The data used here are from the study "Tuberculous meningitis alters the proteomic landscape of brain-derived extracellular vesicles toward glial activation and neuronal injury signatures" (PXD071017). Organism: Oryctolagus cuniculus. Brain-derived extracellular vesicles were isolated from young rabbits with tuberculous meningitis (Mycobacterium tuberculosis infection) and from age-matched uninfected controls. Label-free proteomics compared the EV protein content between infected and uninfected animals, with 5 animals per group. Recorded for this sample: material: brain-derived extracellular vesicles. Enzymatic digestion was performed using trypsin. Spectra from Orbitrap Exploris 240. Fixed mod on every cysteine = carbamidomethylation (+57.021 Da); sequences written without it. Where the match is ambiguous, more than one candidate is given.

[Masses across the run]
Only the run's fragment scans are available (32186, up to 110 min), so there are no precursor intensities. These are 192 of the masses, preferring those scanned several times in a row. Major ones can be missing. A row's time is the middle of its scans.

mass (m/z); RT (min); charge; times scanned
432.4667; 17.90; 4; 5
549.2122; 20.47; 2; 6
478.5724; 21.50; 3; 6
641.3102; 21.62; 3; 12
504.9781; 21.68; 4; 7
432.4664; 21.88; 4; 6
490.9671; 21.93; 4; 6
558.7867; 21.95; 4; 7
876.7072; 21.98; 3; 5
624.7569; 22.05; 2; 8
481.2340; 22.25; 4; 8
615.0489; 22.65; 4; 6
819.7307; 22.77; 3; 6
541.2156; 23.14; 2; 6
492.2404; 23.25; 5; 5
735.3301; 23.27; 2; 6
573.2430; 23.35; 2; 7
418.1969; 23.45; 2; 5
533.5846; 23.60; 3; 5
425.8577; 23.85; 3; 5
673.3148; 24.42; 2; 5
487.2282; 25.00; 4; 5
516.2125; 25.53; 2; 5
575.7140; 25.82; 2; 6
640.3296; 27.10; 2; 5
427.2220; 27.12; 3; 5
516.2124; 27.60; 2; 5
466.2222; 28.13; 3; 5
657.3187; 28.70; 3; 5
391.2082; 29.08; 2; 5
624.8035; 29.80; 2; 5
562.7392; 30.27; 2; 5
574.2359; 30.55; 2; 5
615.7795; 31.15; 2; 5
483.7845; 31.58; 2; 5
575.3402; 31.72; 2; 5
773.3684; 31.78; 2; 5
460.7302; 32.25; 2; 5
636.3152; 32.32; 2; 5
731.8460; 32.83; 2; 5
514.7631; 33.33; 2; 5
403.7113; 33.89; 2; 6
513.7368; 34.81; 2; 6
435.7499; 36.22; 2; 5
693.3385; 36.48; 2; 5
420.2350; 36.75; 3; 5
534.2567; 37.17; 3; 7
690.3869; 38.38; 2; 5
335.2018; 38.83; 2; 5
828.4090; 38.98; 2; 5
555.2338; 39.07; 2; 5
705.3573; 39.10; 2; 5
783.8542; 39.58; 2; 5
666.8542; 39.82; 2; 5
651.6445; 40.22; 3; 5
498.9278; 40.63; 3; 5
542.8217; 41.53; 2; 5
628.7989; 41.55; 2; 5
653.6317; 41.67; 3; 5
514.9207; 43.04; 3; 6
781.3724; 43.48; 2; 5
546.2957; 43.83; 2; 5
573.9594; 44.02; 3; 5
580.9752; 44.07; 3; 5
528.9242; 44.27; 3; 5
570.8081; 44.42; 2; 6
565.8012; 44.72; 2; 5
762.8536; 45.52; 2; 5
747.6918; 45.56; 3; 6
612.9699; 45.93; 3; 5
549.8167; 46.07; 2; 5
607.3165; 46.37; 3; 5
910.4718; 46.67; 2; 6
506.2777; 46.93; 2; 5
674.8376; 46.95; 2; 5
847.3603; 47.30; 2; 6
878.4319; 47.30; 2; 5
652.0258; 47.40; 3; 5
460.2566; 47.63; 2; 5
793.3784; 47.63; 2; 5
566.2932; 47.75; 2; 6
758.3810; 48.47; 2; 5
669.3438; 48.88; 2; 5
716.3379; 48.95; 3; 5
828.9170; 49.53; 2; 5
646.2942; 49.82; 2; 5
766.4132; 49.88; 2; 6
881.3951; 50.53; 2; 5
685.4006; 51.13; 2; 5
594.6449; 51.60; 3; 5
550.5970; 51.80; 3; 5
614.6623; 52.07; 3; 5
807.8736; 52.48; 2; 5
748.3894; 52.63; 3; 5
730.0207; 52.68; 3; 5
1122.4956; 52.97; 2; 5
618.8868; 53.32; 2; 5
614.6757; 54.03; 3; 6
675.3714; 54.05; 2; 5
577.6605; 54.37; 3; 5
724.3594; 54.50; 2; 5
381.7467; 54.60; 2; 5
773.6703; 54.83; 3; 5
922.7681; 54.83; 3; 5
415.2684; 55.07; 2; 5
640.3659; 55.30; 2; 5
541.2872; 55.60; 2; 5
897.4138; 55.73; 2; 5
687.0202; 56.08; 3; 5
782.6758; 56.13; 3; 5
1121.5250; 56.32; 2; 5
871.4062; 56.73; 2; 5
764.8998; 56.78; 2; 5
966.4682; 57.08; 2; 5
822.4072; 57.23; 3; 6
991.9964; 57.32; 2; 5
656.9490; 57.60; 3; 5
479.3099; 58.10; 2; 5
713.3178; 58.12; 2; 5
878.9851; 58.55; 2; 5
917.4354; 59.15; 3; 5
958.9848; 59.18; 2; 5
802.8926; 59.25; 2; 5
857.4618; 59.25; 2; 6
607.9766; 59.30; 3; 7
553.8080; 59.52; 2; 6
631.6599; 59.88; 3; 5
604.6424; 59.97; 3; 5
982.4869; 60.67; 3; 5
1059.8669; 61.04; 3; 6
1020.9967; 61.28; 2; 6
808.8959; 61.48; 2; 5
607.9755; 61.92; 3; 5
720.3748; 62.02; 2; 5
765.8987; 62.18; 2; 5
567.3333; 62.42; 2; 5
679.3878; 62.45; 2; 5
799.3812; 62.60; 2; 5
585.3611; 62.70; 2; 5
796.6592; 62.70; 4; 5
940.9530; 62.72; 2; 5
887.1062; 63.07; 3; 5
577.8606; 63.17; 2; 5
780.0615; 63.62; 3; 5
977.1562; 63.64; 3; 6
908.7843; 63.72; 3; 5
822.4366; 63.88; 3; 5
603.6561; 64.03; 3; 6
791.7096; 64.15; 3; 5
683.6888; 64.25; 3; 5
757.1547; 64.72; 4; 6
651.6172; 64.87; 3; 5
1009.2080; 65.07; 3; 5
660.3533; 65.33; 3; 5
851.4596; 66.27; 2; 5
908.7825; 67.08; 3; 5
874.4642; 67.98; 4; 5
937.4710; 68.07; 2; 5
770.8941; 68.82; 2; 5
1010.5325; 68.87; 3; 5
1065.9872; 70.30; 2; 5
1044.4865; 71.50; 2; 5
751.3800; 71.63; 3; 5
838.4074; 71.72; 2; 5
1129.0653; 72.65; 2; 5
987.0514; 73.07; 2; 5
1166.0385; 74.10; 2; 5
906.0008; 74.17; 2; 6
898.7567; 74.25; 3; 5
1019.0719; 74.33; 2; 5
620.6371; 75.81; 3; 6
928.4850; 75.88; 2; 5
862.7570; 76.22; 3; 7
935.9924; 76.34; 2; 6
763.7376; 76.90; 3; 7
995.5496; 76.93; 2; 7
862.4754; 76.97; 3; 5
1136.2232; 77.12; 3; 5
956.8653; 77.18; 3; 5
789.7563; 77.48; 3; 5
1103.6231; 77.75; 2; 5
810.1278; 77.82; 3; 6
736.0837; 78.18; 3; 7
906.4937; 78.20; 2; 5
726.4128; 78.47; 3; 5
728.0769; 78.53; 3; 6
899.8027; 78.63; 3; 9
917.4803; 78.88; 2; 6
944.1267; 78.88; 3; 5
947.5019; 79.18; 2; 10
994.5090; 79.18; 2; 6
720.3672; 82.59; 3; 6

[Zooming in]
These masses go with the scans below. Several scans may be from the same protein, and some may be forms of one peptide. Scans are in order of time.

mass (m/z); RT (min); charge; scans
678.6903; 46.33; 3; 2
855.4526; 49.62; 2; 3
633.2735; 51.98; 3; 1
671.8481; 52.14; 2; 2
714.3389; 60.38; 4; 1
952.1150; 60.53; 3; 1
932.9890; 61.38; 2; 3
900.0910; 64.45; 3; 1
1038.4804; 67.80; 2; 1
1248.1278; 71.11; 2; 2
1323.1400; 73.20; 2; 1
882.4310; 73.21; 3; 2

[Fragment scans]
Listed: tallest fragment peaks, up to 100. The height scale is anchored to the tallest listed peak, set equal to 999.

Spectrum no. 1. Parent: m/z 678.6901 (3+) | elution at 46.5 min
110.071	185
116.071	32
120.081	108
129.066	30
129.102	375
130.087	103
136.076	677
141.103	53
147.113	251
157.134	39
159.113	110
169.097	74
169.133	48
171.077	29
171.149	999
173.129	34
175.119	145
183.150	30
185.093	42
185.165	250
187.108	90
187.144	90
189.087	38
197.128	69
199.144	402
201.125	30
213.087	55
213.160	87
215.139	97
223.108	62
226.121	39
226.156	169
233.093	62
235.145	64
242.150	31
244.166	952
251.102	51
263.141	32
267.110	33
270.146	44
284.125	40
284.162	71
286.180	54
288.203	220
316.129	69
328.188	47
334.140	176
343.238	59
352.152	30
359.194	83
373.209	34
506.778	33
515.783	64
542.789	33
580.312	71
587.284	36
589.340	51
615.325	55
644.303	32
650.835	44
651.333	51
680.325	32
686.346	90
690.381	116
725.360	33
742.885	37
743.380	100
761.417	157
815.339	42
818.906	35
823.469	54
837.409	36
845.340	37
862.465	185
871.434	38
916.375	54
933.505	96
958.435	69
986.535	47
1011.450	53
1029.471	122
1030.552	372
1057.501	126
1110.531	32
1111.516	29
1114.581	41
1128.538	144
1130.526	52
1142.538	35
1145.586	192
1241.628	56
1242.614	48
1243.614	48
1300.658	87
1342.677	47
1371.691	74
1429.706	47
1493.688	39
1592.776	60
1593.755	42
Fragment annotation:
147.11	y1+
244.17	y2+
343.24	y3+
823.47	y7+
986.54	y8+
1114.58	y9+
1243.61	y10+
1300.66	y11+
650.84	y11++
1371.69	y12+
686.35	y12++
742.89	y13++
199.14	b2+
129.10	y1-H2O+
130.09	y1-NH3+
226.16	y2-H2O+
837.41	b15-H2O++
171.15	a2+
242.15	int. LAG
334.14	int. YST-H2O
352.15	int. YST
373.21	int. STLA
110.07	Imm-H
136.08	Imm-Y
651.33	y11++ 13C
Matches:
  VVYSTLAGEQYHETLVPK: 0.99
Source protein: Tenascin-R (TNR, G1TEG5)

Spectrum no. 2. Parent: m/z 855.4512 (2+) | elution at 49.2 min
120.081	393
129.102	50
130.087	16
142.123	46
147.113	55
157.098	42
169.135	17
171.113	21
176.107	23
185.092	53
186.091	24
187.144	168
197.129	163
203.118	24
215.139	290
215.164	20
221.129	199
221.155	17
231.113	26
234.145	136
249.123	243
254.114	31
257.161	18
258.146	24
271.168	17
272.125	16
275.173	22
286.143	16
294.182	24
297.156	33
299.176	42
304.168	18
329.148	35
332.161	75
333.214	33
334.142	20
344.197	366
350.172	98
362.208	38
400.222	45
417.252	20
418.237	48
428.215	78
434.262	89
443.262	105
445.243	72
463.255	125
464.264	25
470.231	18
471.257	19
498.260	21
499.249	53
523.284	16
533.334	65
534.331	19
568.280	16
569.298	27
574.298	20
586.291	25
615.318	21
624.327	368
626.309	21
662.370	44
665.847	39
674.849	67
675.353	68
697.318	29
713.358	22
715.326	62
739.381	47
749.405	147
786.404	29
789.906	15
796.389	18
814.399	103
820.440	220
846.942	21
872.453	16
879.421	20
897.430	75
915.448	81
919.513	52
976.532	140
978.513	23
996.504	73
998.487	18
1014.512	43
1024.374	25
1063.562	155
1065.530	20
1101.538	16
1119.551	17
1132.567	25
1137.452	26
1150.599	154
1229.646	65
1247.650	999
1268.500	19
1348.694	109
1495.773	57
Fragment annotation:
147.11	y1+
234.15	y2+
333.21	y3+
434.26	y4+
533.33	y5+
662.37	y6+
749.41	y7+
820.44	y8+
919.51	y9+
976.53	y10+
1063.56	y11+
1150.60	y12+
1247.65	y13+
624.33	y13++
1348.69	y14+
674.85	y14++
1495.77	y15+
215.14	b2+
362.21	b3+
463.26	b4+
129.10	y1-H2O+
130.09	y1-NH3+
523.28	y11-H2O++
1229.65	y13-H2O+
615.32	y13-H2O++
665.85	y14-H2O++
739.38	y15-H2O++
789.91	y16-H2O++
197.13	b2-H2O+
344.20	b3-H2O+
445.24	b4-H2O+
872.45	b9-H2O+
187.14	a2+
846.94	prec-NH3++
157.10	int. GV
171.11	int. VA
185.09	int. PS
221.13	int. TF-CO
231.11	int. TF-H2O
249.12	int. TF
254.11	int. PSS-H2O
258.15	int. VAS
272.13	int. PSS
286.14	int. TPS
329.15	int. PSSG
332.16	int. TFT-H2O
350.17	int. TFT
428.22	int. PSSGV
499.25	int. PSSGVA
120.08	Imm-F
675.35	y14++ 13C
Matches:
  ITFTPSSGVASEVTVSK: 0.99
Source protein: Tenascin-R (TNR, G1TEG5)

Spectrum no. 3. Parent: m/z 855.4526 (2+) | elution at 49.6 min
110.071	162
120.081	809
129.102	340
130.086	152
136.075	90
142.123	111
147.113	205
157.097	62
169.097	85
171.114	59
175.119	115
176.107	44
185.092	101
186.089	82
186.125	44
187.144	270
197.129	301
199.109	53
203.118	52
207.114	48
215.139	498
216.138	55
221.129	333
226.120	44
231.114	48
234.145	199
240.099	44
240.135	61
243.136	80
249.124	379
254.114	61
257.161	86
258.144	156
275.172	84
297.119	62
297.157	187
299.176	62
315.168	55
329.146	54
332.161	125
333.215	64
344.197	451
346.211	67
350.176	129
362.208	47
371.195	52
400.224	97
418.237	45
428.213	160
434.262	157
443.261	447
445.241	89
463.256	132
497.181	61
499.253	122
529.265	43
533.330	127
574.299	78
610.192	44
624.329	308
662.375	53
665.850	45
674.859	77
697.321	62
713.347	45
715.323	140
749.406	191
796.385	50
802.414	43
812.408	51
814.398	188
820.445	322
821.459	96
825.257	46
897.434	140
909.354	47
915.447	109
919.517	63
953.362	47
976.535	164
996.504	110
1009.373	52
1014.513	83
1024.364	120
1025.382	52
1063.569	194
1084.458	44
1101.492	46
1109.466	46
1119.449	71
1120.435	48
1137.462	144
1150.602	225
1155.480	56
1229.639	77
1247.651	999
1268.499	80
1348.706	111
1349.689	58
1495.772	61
The same precursor as scan 2 and at about the same time. The peaks in common include scan 2's y10+, y11+, y12+, y13+, y13++, y14+, y14++ and y15+.
Fragment annotation:
147.11	y1+
234.15	y2+
333.22	y3+
434.26	y4+
533.33	y5+
662.38	y6+
749.41	y7+
820.45	y8+
919.52	y9+
976.54	y10+
1063.57	y11+
1150.60	y12+
1247.65	y13+
624.33	y13++
1348.71	y14+
674.86	y14++
1495.77	y15+
215.14	b2+
362.21	b3+
463.26	b4+
129.10	y1-H2O+
130.09	y1-NH3+
216.14	y2-H2O+
1229.64	y13-H2O+
665.85	y14-H2O++
197.13	b2-H2O+
344.20	b3-H2O+
445.24	b4-H2O+
187.14	a2+
157.10	int. GV
171.11	int. VA
185.09	int. PS
199.11	int. TP
221.13	int. TF-CO
231.11	int. TF-H2O
240.14	int. VAS-H2O
249.12	int. TF
258.14	int. VAS
315.17	int. SGVA
329.15	int. PSSG
428.21	int. PSSGV
499.25	int. PSSGVA
120.08	Imm-F
Matches:
  ITFTPSSGVASEVTVSK: 0.99
Source protein: Tenascin-R (TNR, G1TEG5)

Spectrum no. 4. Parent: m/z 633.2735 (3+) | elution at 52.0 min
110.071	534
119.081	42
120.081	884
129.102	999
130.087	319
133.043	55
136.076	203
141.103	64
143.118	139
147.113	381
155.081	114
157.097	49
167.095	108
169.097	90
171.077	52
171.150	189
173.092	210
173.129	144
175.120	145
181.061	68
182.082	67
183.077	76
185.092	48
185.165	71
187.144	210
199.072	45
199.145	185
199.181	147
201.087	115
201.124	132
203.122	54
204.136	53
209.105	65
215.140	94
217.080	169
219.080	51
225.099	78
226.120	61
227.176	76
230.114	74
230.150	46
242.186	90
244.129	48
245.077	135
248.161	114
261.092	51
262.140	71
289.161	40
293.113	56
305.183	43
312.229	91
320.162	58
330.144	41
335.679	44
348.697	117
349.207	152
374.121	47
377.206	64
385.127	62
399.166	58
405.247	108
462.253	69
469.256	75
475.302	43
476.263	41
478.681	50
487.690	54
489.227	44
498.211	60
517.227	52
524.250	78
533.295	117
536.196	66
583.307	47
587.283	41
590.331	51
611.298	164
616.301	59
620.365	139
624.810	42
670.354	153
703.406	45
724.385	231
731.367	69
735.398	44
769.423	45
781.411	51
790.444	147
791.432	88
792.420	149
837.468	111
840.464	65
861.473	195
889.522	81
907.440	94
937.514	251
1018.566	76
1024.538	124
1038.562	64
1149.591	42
Fragment annotation:
175.12	y1+
475.30	y4+
590.33	y5+
703.41	y6+
790.44	y7+
889.52	y8+
1018.57	y9+
1149.59	y10+
245.08	b2+
374.12	b3+
217.08	a2+
Matches:
  DEEDEMMEVSLDATKR: 0.90
Source protein: Tenascin-R (TNR, G1TEG5)

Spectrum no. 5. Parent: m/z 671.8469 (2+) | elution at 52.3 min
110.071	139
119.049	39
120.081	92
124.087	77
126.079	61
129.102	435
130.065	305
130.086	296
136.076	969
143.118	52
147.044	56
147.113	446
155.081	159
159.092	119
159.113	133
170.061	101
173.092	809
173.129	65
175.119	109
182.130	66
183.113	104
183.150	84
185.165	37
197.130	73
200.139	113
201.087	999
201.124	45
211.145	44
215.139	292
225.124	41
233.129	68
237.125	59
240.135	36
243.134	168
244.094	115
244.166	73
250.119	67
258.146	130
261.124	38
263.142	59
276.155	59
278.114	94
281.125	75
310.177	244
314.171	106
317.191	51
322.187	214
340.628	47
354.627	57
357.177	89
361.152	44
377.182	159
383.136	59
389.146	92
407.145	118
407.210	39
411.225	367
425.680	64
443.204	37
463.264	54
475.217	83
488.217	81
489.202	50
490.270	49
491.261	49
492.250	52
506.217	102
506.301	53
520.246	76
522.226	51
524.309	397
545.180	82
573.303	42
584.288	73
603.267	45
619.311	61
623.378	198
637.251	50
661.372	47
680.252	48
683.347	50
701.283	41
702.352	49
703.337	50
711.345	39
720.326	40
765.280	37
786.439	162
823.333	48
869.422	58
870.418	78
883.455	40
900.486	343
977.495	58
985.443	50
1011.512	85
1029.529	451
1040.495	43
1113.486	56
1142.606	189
Fragment annotation:
147.11	y1+
310.18	y2+
411.23	y3+
524.31	y4+
623.38	y5+
786.44	y6+
900.49	y7+
1029.53	y8+
1142.61	y9+
201.09	b2+
314.17	b3+
720.33	b6+
129.10	y1-H2O+
130.09	y1-NH3+
506.30	y4-H2O+
883.46	y7-NH3+
1011.51	y8-H2O+
173.09	a2+
197.13	int. LT-H2O
215.14	int. LT
225.12	int. EI-H2O
243.13	int. EI
244.09	int. EN
250.12	int. NY-CO
263.14	int. YV
278.11	int. NY
377.18	int. NYV
490.27	int. NYVL
136.08	Imm-Y
Matches:
  AEIENYVLTYK: 0.99
Source protein: Tenascin-R (TNR, G1TEG5)
Probable co-eluting peptide: QVEDGEVFDFR, charge 2, m/z 670.81; its peaks: y1+ 175.12, y2+ 322.19, b3+ 357.18, y4+ 584.29, y7+ 869.42, y9+ 1113.49

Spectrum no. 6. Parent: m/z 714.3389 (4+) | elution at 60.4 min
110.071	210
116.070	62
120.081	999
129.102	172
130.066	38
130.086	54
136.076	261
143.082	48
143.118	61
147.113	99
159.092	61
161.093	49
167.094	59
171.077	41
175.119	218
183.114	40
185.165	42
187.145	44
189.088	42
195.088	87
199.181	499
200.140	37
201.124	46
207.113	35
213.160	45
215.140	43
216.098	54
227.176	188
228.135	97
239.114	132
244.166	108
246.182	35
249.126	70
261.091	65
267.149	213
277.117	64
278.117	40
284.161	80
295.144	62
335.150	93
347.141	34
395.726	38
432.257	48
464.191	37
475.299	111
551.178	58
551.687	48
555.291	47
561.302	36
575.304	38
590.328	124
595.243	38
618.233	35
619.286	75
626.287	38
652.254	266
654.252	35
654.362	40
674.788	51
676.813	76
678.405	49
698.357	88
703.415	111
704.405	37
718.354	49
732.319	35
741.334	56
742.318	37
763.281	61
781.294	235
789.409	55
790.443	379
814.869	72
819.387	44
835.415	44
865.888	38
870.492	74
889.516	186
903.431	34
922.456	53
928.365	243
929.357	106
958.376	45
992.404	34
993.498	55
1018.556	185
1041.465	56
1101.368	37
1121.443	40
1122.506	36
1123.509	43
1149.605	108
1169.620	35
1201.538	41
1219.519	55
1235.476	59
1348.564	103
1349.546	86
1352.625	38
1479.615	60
Compared with scan 4, the neutral mass is about 956.53 Da heavier. Recurring here: that scan's y1+, y4+, y5+, y6+, y7+, y8+, y9+ and y10+.
Fragment annotation:
175.12	y1+
475.30	y4+
590.33	y5+
703.42	y6+
790.44	y7+
395.73	y7++
889.52	y8+
1018.56	y9+
1149.61	y10+
575.30	y10++
227.18	b2+
704.41	b6+
199.18	a2+
136.08	Imm-Y
Matches:
  LILNYSPRDEEDEMMEVSLDATKR: 0.90
Source protein: Tenascin-R (TNR, G1TEG5)
Probable co-eluting peptide: STLMNTLFNTTFETEEASHHEASVR, charge 4, m/z 713.83; its peaks: b2+ 189.09, y4+ 432.26, y5+ 561.30, y6+ 698.36, y7+ 835.42, y8+ 922.46, y12+ 1352.63

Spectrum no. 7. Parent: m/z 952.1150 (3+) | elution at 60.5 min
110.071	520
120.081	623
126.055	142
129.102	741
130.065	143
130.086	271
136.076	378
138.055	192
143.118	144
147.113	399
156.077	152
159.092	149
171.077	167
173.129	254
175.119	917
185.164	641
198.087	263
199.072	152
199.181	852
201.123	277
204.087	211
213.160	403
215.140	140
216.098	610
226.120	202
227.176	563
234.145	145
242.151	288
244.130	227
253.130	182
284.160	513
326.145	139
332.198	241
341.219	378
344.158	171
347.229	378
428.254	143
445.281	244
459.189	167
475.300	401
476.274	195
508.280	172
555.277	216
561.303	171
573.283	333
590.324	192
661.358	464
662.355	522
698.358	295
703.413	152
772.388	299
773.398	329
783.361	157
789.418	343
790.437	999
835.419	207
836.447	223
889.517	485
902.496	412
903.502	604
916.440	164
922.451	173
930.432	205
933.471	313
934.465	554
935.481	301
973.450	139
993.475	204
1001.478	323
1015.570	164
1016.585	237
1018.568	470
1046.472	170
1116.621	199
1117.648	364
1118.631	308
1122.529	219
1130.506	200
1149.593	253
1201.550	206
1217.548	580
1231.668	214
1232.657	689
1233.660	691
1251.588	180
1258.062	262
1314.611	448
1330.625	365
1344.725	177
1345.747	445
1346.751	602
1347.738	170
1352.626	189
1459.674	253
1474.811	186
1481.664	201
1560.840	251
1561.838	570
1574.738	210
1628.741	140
The same neutral mass as scan 6, in a different charge state and at about the same time. Recurring here: scan 6's y1+, y4+, y5+, y6+, y7+, y8+, y9+ and y10+.
Fragment annotation:
175.12	y1+
475.30	y4+
590.32	y5+
703.41	y6+
790.44	y7+
889.52	y8+
1018.57	y9+
1149.59	y10+
1258.06	y21++
1314.61	y22++
227.18	b2+
1574.74	b13+
1217.55	b21-NH3++
199.18	a2+
136.08	Imm-Y
Matches:
  LILNYSPRDEEDEMMEVSLDATKR: 0.90
Source protein: Tenascin-R (TNR, G1TEG5)
Probable co-eluting peptide: VLQSQLDTLLQGQESIK, charge 2, m/z 950.52; its peaks: y1+ 147.11, b2+ 213.16, b3+ 341.22, y3+ 347.23, b4+ 428.25, y4+ 476.27, y6+ 661.36, y7+ 789.42, y8+ 902.50

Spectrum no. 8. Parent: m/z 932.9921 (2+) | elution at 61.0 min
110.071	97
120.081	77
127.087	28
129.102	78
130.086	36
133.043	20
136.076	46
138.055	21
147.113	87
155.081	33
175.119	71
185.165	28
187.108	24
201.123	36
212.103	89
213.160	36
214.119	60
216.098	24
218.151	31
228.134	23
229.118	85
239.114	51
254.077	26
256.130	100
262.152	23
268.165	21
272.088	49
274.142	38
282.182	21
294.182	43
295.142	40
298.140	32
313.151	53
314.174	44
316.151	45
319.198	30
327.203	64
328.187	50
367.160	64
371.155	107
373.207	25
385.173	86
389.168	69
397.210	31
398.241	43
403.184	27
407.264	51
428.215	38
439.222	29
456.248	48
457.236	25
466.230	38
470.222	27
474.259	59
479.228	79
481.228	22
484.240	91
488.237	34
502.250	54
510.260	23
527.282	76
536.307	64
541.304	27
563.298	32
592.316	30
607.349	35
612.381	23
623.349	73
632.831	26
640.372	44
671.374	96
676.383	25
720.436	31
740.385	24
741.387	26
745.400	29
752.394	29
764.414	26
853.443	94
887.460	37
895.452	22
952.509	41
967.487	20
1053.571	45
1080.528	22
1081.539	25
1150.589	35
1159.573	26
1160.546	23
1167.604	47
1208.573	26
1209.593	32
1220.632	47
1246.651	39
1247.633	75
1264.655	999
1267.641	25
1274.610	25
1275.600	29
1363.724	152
Fragment annotation:
175.12	y1+
262.15	y2+
623.35	y5+
752.39	y6+
853.44	y7+
952.51	y8+
527.28	y9++
1167.60	y10+
1264.66	y11+
632.83	y11++
1363.72	y12+
229.12	b2+
316.15	b3+
403.18	b4+
502.25	b5+
1246.65	y11-H2O+
1247.63	y11-NH3+
298.14	b3-H2O+
385.17	b4-H2O+
484.24	b5-H2O+
895.45	b9-H2O+
201.12	a2+
474.26	a5+
187.11	int. SV
212.10	int. PN
216.10	int. NT
256.13	int. SSV-H2O
274.14	int. SSV
295.14	int. PNT-H2O
313.15	int. PNT
373.21	int. SSVV
389.17	int. DSSV
120.08	Imm-F
Matches:
  LDSSVVPNTVTEFTISR: 0.90
Source protein: Tenascin-R (TNR, G1TEG5)

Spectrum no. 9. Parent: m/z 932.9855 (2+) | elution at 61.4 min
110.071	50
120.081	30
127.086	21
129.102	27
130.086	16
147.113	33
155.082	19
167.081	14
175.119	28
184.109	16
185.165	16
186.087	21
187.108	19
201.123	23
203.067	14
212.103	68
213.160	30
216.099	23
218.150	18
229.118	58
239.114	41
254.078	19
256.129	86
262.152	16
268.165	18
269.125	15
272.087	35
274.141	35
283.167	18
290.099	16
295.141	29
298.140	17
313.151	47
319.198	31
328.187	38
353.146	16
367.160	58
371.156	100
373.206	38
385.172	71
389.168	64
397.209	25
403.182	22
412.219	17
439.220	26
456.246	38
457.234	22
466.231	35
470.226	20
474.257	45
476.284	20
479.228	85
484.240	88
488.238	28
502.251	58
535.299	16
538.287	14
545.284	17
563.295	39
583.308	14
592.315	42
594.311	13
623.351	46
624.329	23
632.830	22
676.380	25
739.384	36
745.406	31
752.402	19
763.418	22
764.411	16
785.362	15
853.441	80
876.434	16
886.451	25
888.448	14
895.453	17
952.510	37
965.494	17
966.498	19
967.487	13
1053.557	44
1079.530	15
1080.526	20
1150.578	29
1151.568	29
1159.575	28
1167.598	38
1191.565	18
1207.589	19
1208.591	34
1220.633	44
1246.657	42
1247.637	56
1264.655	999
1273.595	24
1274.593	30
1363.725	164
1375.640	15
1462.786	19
The same precursor as scan 8 and at about the same time. Recurring here: scan 8's y5+, y6+, y7+, y8+, y10+, y11+, y11++ and y12+.
Fragment annotation:
175.12	y1+
262.15	y2+
476.28	y4+
623.35	y5+
752.40	y6+
853.44	y7+
952.51	y8+
1053.56	y9+
1167.60	y10+
1264.66	y11+
632.83	y11++
1363.73	y12+
1462.79	y13+
229.12	b2+
403.18	b4+
502.25	b5+
1150.58	y10-NH3+
1247.64	y11-NH3+
298.14	b3-H2O+
385.17	b4-H2O+
484.24	b5-H2O+
583.31	b6-H2O+
895.45	b9-H2O+
201.12	a2+
474.26	a5+
184.11	int. PN-CO
187.11	int. SV
203.07	int. DS
212.10	int. PN
216.10	int. NT
256.13	int. SSV-H2O
272.09	int. DSS-H2O
274.14	int. SSV
290.10	int. DSS
295.14	int. PNT-H2O
313.15	int. PNT
373.21	int. SSVV
389.17	int. DSSV
412.22	int. VPNT
120.08	Imm-F
Matches:
  LDSSVVPNTVTEFTISR: 0.99
Source protein: Tenascin-R (TNR, G1TEG5)

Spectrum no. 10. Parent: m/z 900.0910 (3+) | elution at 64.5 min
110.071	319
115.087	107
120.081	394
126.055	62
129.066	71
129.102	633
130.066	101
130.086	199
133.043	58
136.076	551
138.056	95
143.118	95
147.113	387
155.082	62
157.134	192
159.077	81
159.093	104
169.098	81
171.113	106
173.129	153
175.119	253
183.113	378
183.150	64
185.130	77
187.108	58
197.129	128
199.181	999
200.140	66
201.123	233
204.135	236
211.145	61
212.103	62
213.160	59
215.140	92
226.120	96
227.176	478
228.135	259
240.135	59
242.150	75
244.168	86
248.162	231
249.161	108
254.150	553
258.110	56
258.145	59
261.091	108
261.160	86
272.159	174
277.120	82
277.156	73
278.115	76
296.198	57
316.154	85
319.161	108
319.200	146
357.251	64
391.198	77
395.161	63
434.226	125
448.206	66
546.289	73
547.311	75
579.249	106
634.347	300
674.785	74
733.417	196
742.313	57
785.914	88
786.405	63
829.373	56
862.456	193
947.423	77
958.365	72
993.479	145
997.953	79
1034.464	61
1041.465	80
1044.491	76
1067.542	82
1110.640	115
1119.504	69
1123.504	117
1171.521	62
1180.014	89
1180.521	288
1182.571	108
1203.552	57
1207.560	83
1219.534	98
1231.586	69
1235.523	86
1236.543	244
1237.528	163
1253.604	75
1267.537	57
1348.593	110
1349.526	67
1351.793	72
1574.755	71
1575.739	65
Relative to scan 7, this peptide measures about 156.07 Da lighter. Recurring here: scan 7's b2+ and b13+. Moved by the same mass, divided by the ion's charge: scan 7's y21++ to 1180.01 (y20++ here).
Fragment annotation:
147.11	y1+
248.16	y2+
319.20	y3+
434.23	y4+
547.31	y5+
634.35	y6+
733.42	y7+
862.46	y8+
993.48	y9+
997.95	y17++
1041.47	y18++
1180.01	y20++
1236.54	y21++
227.18	b2+
1574.76	b13+
129.10	y1-H2O+
130.09	y1-NH3+
199.18	a2+
316.15	int. EVS
391.20	int. LNY
136.08	Imm-Y
Matches:
  LILNYSPRDEEDEMMEVSLDATK: 0.99
Source protein: Tenascin-R (TNR, G1TEG5)

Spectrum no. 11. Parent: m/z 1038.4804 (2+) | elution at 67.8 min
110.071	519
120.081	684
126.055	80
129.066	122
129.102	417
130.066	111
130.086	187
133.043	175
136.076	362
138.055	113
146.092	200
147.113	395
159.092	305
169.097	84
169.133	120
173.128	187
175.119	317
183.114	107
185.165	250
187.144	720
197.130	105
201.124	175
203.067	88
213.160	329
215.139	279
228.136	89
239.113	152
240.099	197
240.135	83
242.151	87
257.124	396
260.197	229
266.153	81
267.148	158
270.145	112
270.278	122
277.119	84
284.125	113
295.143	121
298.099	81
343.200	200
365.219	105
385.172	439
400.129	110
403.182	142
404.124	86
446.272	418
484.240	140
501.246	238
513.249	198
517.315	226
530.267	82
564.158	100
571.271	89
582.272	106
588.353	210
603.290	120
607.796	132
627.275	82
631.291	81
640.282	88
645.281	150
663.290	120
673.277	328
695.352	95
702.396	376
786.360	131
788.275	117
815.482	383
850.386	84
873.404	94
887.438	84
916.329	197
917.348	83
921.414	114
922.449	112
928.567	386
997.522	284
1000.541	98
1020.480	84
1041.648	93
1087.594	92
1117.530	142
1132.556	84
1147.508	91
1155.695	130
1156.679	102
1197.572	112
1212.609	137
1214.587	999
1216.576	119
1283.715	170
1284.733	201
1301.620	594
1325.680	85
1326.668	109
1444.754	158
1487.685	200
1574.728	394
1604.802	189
Fragment annotation:
175.12	y1+
501.25	y3+
921.41	y7+
1020.48	y8+
1117.53	y9+
1214.59	y10+
607.80	y10++
1301.62	y11+
1487.69	y12+
1574.73	y13+
203.07	b2+
403.18	b4+
1197.57	y10-NH3+
284.13	b3-H2O+
385.17	b4-H2O+
484.24	b5-H2O+
571.27	b6-H2O+
365.22	int. PPVA
120.08	Imm-F
136.08	Imm-Y
159.09	Imm-W
Matches:
  DSVTVSWSPPVASFDYYR: 0.90
Source protein: Tenascin-R (TNR, G1TEG5)
Probable co-eluting peptide: TIQQCCENILLNAAWLK, charge 2, m/z 1038.02; its peaks: y1+ 147.11, b2+ 215.14, y2+ 260.20, b3+ 343.20, y4+ 517.32, y5+ 588.35, b5+ 631.29, y6+ 702.40, y7+ 815.48, y8+ 928.57, y9+ 1041.65, y10+ 1155.70, y11+ 1284.73, y13+ 1604.80

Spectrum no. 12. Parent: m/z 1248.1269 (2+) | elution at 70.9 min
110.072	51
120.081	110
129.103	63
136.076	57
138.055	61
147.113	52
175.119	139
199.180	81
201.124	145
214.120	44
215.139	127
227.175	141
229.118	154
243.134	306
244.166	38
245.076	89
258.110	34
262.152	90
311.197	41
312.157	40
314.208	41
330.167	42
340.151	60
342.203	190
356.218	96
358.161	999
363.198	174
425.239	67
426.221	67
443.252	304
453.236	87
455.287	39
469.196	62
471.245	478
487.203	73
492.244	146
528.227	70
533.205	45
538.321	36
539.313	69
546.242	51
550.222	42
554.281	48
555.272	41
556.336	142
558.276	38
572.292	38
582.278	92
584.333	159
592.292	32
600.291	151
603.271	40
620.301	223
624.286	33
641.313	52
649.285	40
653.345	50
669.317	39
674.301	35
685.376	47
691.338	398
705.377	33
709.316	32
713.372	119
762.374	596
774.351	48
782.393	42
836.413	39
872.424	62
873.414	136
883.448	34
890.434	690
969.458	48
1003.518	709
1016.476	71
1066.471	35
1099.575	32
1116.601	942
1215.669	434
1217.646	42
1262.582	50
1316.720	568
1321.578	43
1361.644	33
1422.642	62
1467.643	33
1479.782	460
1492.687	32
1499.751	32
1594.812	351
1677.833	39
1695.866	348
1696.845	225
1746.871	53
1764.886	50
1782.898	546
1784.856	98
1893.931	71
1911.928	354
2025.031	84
Fragment annotation:
175.12	y1+
262.15	y2+
363.20	y3+
492.24	y4+
620.30	y5+
691.34	y6+
762.37	y7+
890.43	y8+
1003.52	y9+
1116.60	y10+
1215.67	y11+
1316.72	y12+
1479.78	y13+
1594.81	y14+
1695.87	y15+
1782.90	y16+
1911.93	y17+
2025.03	y18+
243.13	b2+
358.16	b3+
471.25	b4+
584.33	b5+
713.37	b6+
1016.48	b9+
603.27	y5-NH3+
872.42	y8-H2O+
873.41	y8-NH3+
1099.58	y10-NH3+
1677.83	y15-H2O+
1764.89	y16-H2O+
1893.93	y17-H2O+
340.15	b3-H2O+
453.24	b4-H2O+
782.39	b7-H2O+
883.45	b8-H2O+
1262.58	b11-H2O+
1361.64	b12-H2O+
215.14	a2+
330.17	a3+
443.25	a4+
556.34	a5+
685.38	a6+
199.18	int. LL-CO
201.12	int. TV
227.18	int. LL
229.12	int. DL
245.08	int. ED
258.11	int. QE
314.21	int. TVL
342.20	int. DLL
356.22	int. LLE
136.08	Imm-Y
Matches:
  LEDLLESTDYTVLLQAAQETSR: 0.99
Source protein: Tenascin-R (TNR, G1TEG5)

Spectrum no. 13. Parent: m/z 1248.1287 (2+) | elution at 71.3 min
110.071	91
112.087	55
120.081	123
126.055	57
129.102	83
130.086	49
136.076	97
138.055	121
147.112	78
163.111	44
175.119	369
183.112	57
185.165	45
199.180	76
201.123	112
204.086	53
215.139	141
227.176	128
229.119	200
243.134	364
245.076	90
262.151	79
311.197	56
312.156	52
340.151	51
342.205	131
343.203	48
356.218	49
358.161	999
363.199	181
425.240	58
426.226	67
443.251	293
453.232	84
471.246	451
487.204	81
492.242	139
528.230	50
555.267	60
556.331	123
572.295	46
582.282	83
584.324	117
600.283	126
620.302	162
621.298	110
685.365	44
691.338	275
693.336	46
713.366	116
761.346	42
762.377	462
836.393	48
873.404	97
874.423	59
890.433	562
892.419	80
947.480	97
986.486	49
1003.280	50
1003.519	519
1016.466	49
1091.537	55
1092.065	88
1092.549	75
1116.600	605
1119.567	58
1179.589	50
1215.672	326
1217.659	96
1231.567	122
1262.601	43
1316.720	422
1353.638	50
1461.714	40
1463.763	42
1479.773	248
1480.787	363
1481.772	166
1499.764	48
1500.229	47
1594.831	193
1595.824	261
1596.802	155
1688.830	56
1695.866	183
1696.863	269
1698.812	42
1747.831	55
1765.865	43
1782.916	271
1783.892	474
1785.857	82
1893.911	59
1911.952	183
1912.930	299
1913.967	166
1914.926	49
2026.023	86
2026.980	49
The same precursor as scan 12 and at about the same time. Shared peaks include scan 12's y9+, y10+, y11+, y12+, y13+, y14+, y15+ and y17+.
Fragment annotation:
175.12	y1+
262.15	y2+
363.20	y3+
492.24	y4+
620.30	y5+
691.34	y6+
762.38	y7+
890.43	y8+
1003.52	y9+
1116.60	y10+
1215.67	y11+
1316.72	y12+
1479.77	y13+
1594.83	y14+
1695.87	y15+
1911.95	y17+
243.13	b2+
358.16	b3+
471.25	b4+
584.32	b5+
713.37	b6+
873.40	y8-NH3+
986.49	y9-NH3+
1765.87	y16-NH3+
1893.91	y17-H2O+
340.15	b3-H2O+
453.23	b4-H2O+
215.14	a2+
443.25	a4+
556.33	a5+
183.11	int. TV-H2O
199.18	int. LL-CO
201.12	int. TV
227.18	int. LL
229.12	int. DL
245.08	int. ED
342.21	int. DLL
356.22	int. LLE
112.09	Imm-R-NH3
136.08	Imm-Y
1480.79	y13+ 13C
1595.82	y14+ 13C
1696.86	y15+ 13C
Matches:
  LEDLLESTDYTVLLQAAQETSR: 0.99
Source protein: Tenascin-R (TNR, G1TEG5)

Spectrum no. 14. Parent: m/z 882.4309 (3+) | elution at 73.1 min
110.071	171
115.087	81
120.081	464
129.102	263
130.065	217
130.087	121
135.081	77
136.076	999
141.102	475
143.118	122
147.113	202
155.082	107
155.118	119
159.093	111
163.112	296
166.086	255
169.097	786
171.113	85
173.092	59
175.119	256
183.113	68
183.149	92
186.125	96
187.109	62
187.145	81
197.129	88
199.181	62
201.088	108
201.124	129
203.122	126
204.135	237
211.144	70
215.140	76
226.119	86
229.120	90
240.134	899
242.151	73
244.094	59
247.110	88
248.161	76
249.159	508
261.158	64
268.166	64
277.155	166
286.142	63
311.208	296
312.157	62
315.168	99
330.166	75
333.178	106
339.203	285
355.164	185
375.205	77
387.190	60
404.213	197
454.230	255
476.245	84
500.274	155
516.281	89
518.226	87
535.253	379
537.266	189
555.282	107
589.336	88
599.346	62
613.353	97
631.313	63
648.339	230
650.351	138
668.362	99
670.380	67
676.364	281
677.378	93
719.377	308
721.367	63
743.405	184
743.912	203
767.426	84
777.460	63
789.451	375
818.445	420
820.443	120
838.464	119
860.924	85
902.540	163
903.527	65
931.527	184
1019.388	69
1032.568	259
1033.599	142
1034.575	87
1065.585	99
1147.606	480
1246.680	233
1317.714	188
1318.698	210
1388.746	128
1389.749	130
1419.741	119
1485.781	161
Fragment annotation:
175.12	y1+
375.21	y3+
476.25	y4+
589.34	y5+
676.36	y6+
789.45	y7+
902.54	y8+
1065.59	y9+
1419.74	y13+
330.17	y6-NH3++
136.08	Imm-Y
Matches:
  DSTSYTLTDLEPGAEYIISITAER: 0.90
Source protein: Tenascin-R (TNR, G1TEG5)
Probable co-eluting peptide: LYPAAVDTIVAIMAEGK, charge 2, m/z 881.47; its peaks: y1+ 147.11, y2+ 204.14, b2+ 277.16, y3+ 333.18, y4+ 404.21, b5+ 516.28, y5+ 535.25, y6+ 648.34, y7+ 719.38, y8+ 818.45, y9+ 931.53, y11+ 1147.61, y12+ 1246.68, y13+ 1317.71, y14+ 1388.75

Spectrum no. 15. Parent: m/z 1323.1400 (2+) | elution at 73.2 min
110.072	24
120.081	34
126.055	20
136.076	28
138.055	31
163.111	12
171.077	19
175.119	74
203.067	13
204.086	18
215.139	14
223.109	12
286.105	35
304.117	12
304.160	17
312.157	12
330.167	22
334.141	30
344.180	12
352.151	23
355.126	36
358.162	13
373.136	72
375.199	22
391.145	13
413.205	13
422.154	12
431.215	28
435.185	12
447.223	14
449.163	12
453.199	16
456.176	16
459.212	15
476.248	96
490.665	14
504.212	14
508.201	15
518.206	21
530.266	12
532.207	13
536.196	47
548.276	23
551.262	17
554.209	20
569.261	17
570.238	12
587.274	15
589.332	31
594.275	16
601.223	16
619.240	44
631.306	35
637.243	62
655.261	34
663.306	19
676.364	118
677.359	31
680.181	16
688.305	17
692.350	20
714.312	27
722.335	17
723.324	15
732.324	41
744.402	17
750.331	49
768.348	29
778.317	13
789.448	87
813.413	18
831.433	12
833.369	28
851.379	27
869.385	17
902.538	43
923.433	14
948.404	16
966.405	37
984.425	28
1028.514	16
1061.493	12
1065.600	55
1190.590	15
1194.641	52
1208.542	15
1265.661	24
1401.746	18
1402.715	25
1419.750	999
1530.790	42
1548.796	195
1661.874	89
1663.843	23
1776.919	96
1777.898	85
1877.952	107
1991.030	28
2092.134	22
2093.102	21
Same neutral mass as scan 14, at another charge and at about the same time. Shared peaks include scan 14's y3+, y4+, y5+, y6+, y7+, y8+, y9+ and y13+.
Fragment annotation:
175.12	y1+
304.16	y2+
375.20	y3+
476.25	y4+
589.33	y5+
676.36	y6+
789.45	y7+
902.54	y8+
1065.60	y9+
1194.64	y10+
1265.66	y11+
1419.75	y13+
1548.80	y14+
1661.87	y15+
831.43	y15++
1776.92	y16+
1877.95	y17+
1991.03	y18+
203.07	b2+
304.12	b3+
391.15	b4+
554.21	b5+
655.26	b6+
768.35	b7+
869.39	b8+
984.43	b9+
459.21	y4-NH3+
1401.75	y13-H2O+
1402.72	y13-NH3+
1530.79	y14-H2O+
286.11	b3-H2O+
373.14	b4-H2O+
536.20	b5-H2O+
637.24	b6-H2O+
750.33	b7-H2O+
851.38	b8-H2O+
966.41	b9-H2O+
1208.54	b11-H2O+
215.14	int. TL
312.16	int. LTD-H2O
330.17	int. LTD
334.14	int. TSY-H2O
352.15	int. TSY
358.16	int. DLE
431.22	int. TLTD
453.20	int. TSYT
631.31	int. PGAEYI
136.08	Imm-Y
Matches:
  DSTSYTLTDLEPGAEYIISITAER: 0.99
Source protein: Tenascin-R (TNR, G1TEG5)

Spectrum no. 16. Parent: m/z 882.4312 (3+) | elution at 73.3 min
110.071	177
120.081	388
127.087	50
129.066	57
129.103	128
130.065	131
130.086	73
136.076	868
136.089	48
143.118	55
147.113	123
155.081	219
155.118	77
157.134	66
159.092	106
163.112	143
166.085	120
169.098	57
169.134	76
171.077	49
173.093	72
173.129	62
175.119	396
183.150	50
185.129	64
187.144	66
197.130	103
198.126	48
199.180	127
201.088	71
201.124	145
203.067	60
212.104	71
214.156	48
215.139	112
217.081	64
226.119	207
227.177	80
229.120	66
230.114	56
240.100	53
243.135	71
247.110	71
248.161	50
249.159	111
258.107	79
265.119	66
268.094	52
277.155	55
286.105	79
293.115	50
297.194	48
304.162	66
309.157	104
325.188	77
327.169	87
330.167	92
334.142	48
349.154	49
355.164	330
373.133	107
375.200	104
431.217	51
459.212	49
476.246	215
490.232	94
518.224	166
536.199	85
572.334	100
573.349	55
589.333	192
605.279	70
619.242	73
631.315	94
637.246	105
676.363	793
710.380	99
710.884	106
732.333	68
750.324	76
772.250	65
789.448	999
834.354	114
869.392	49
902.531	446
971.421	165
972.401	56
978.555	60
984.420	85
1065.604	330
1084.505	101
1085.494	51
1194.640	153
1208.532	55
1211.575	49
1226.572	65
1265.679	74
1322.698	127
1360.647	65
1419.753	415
The same precursor as scan 14 and at about the same time. The peaks in common include scan 14's y3+, y4+, y5+, y6+, y7+, y8+, y9+ and y13+.
Fragment annotation:
175.12	y1+
304.16	y2+
375.20	y3+
476.25	y4+
589.33	y5+
676.36	y6+
789.45	y7+
902.53	y8+
1065.60	y9+
1194.64	y10+
1265.68	y11+
1322.70	y12+
1419.75	y13+
710.38	y13++
203.07	b2+
869.39	b8+
984.42	b9+
230.11	y4-NH3++
286.11	b3-H2O+
373.13	b4-H2O+
536.20	b5-H2O+
637.25	b6-H2O+
1208.53	b11-H2O+
127.09	int. PG-CO
129.07	int. GA
155.08	int. PG
173.09	int. TA
173.13	int. IS-CO
187.14	int. TL-CO
197.13	int. TL-H2O
199.18	int. II-CO
201.09	int. AE
201.12	int. IS
215.14	int. TL
217.08	int. TD
226.12	int. PGA
227.18	int. II
229.12	int. DL
240.10	int. GAE-H2O
243.14	int. LE
247.11	int. YT-H2O
249.16	int. YI-CO
258.11	int. GAE
265.12	int. YT
277.16	int. YI
293.12	int. EY
330.17	int. LTD
355.16	int. EPGA
431.22	int. TLTD
459.21	int. TDLE
518.22	int. PGAEY
631.32	int. PGAEYI
136.08	Imm-Y
710.88	y13++ 13C
Matches:
  DSTSYTLTDLEPGAEYIISITAER: 0.99
Source protein: Tenascin-R (TNR, G1TEG5)

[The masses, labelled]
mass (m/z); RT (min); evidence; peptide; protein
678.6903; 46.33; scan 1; VVYSTLAGEQYHETLVPK; TNR
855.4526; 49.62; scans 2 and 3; ITFTPSSGVASEVTVSK; TNR
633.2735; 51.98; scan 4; DEEDEMMEVSLDATKR; TNR
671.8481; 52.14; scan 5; AEIENYVLTYK; TNR
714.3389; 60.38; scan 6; LILNYSPRDEEDEMMEVSLDATKR; TNR
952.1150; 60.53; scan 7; LILNYSPRDEEDEMMEVSLDATKR; TNR
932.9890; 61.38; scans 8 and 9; LDSSVVPNTVTEFTISR; TNR
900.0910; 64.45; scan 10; LILNYSPRDEEDEMMEVSLDATK; TNR
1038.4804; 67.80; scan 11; DSVTVSWSPPVASFDYYR; TNR
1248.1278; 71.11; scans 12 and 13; LEDLLESTDYTVLLQAAQETSR; TNR
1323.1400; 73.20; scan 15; DSTSYTLTDLEPGAEYIISITAER; TNR
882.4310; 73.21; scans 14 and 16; DSTSYTLTDLEPGAEYIISITAER; TNR

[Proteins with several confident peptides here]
- Scans 1, 2, 3, 4, 5, 6, 7, 8, 9, 10, 11, 12, 13, 14, 15 and 16: 10 peptides of Tenascin-R (TNR, G1TEG5). These scans cover residues 627-644, 719-759, 805-828, 879-896, 907-923, 1067-1077 and 1097-1118 of its 1359 residues.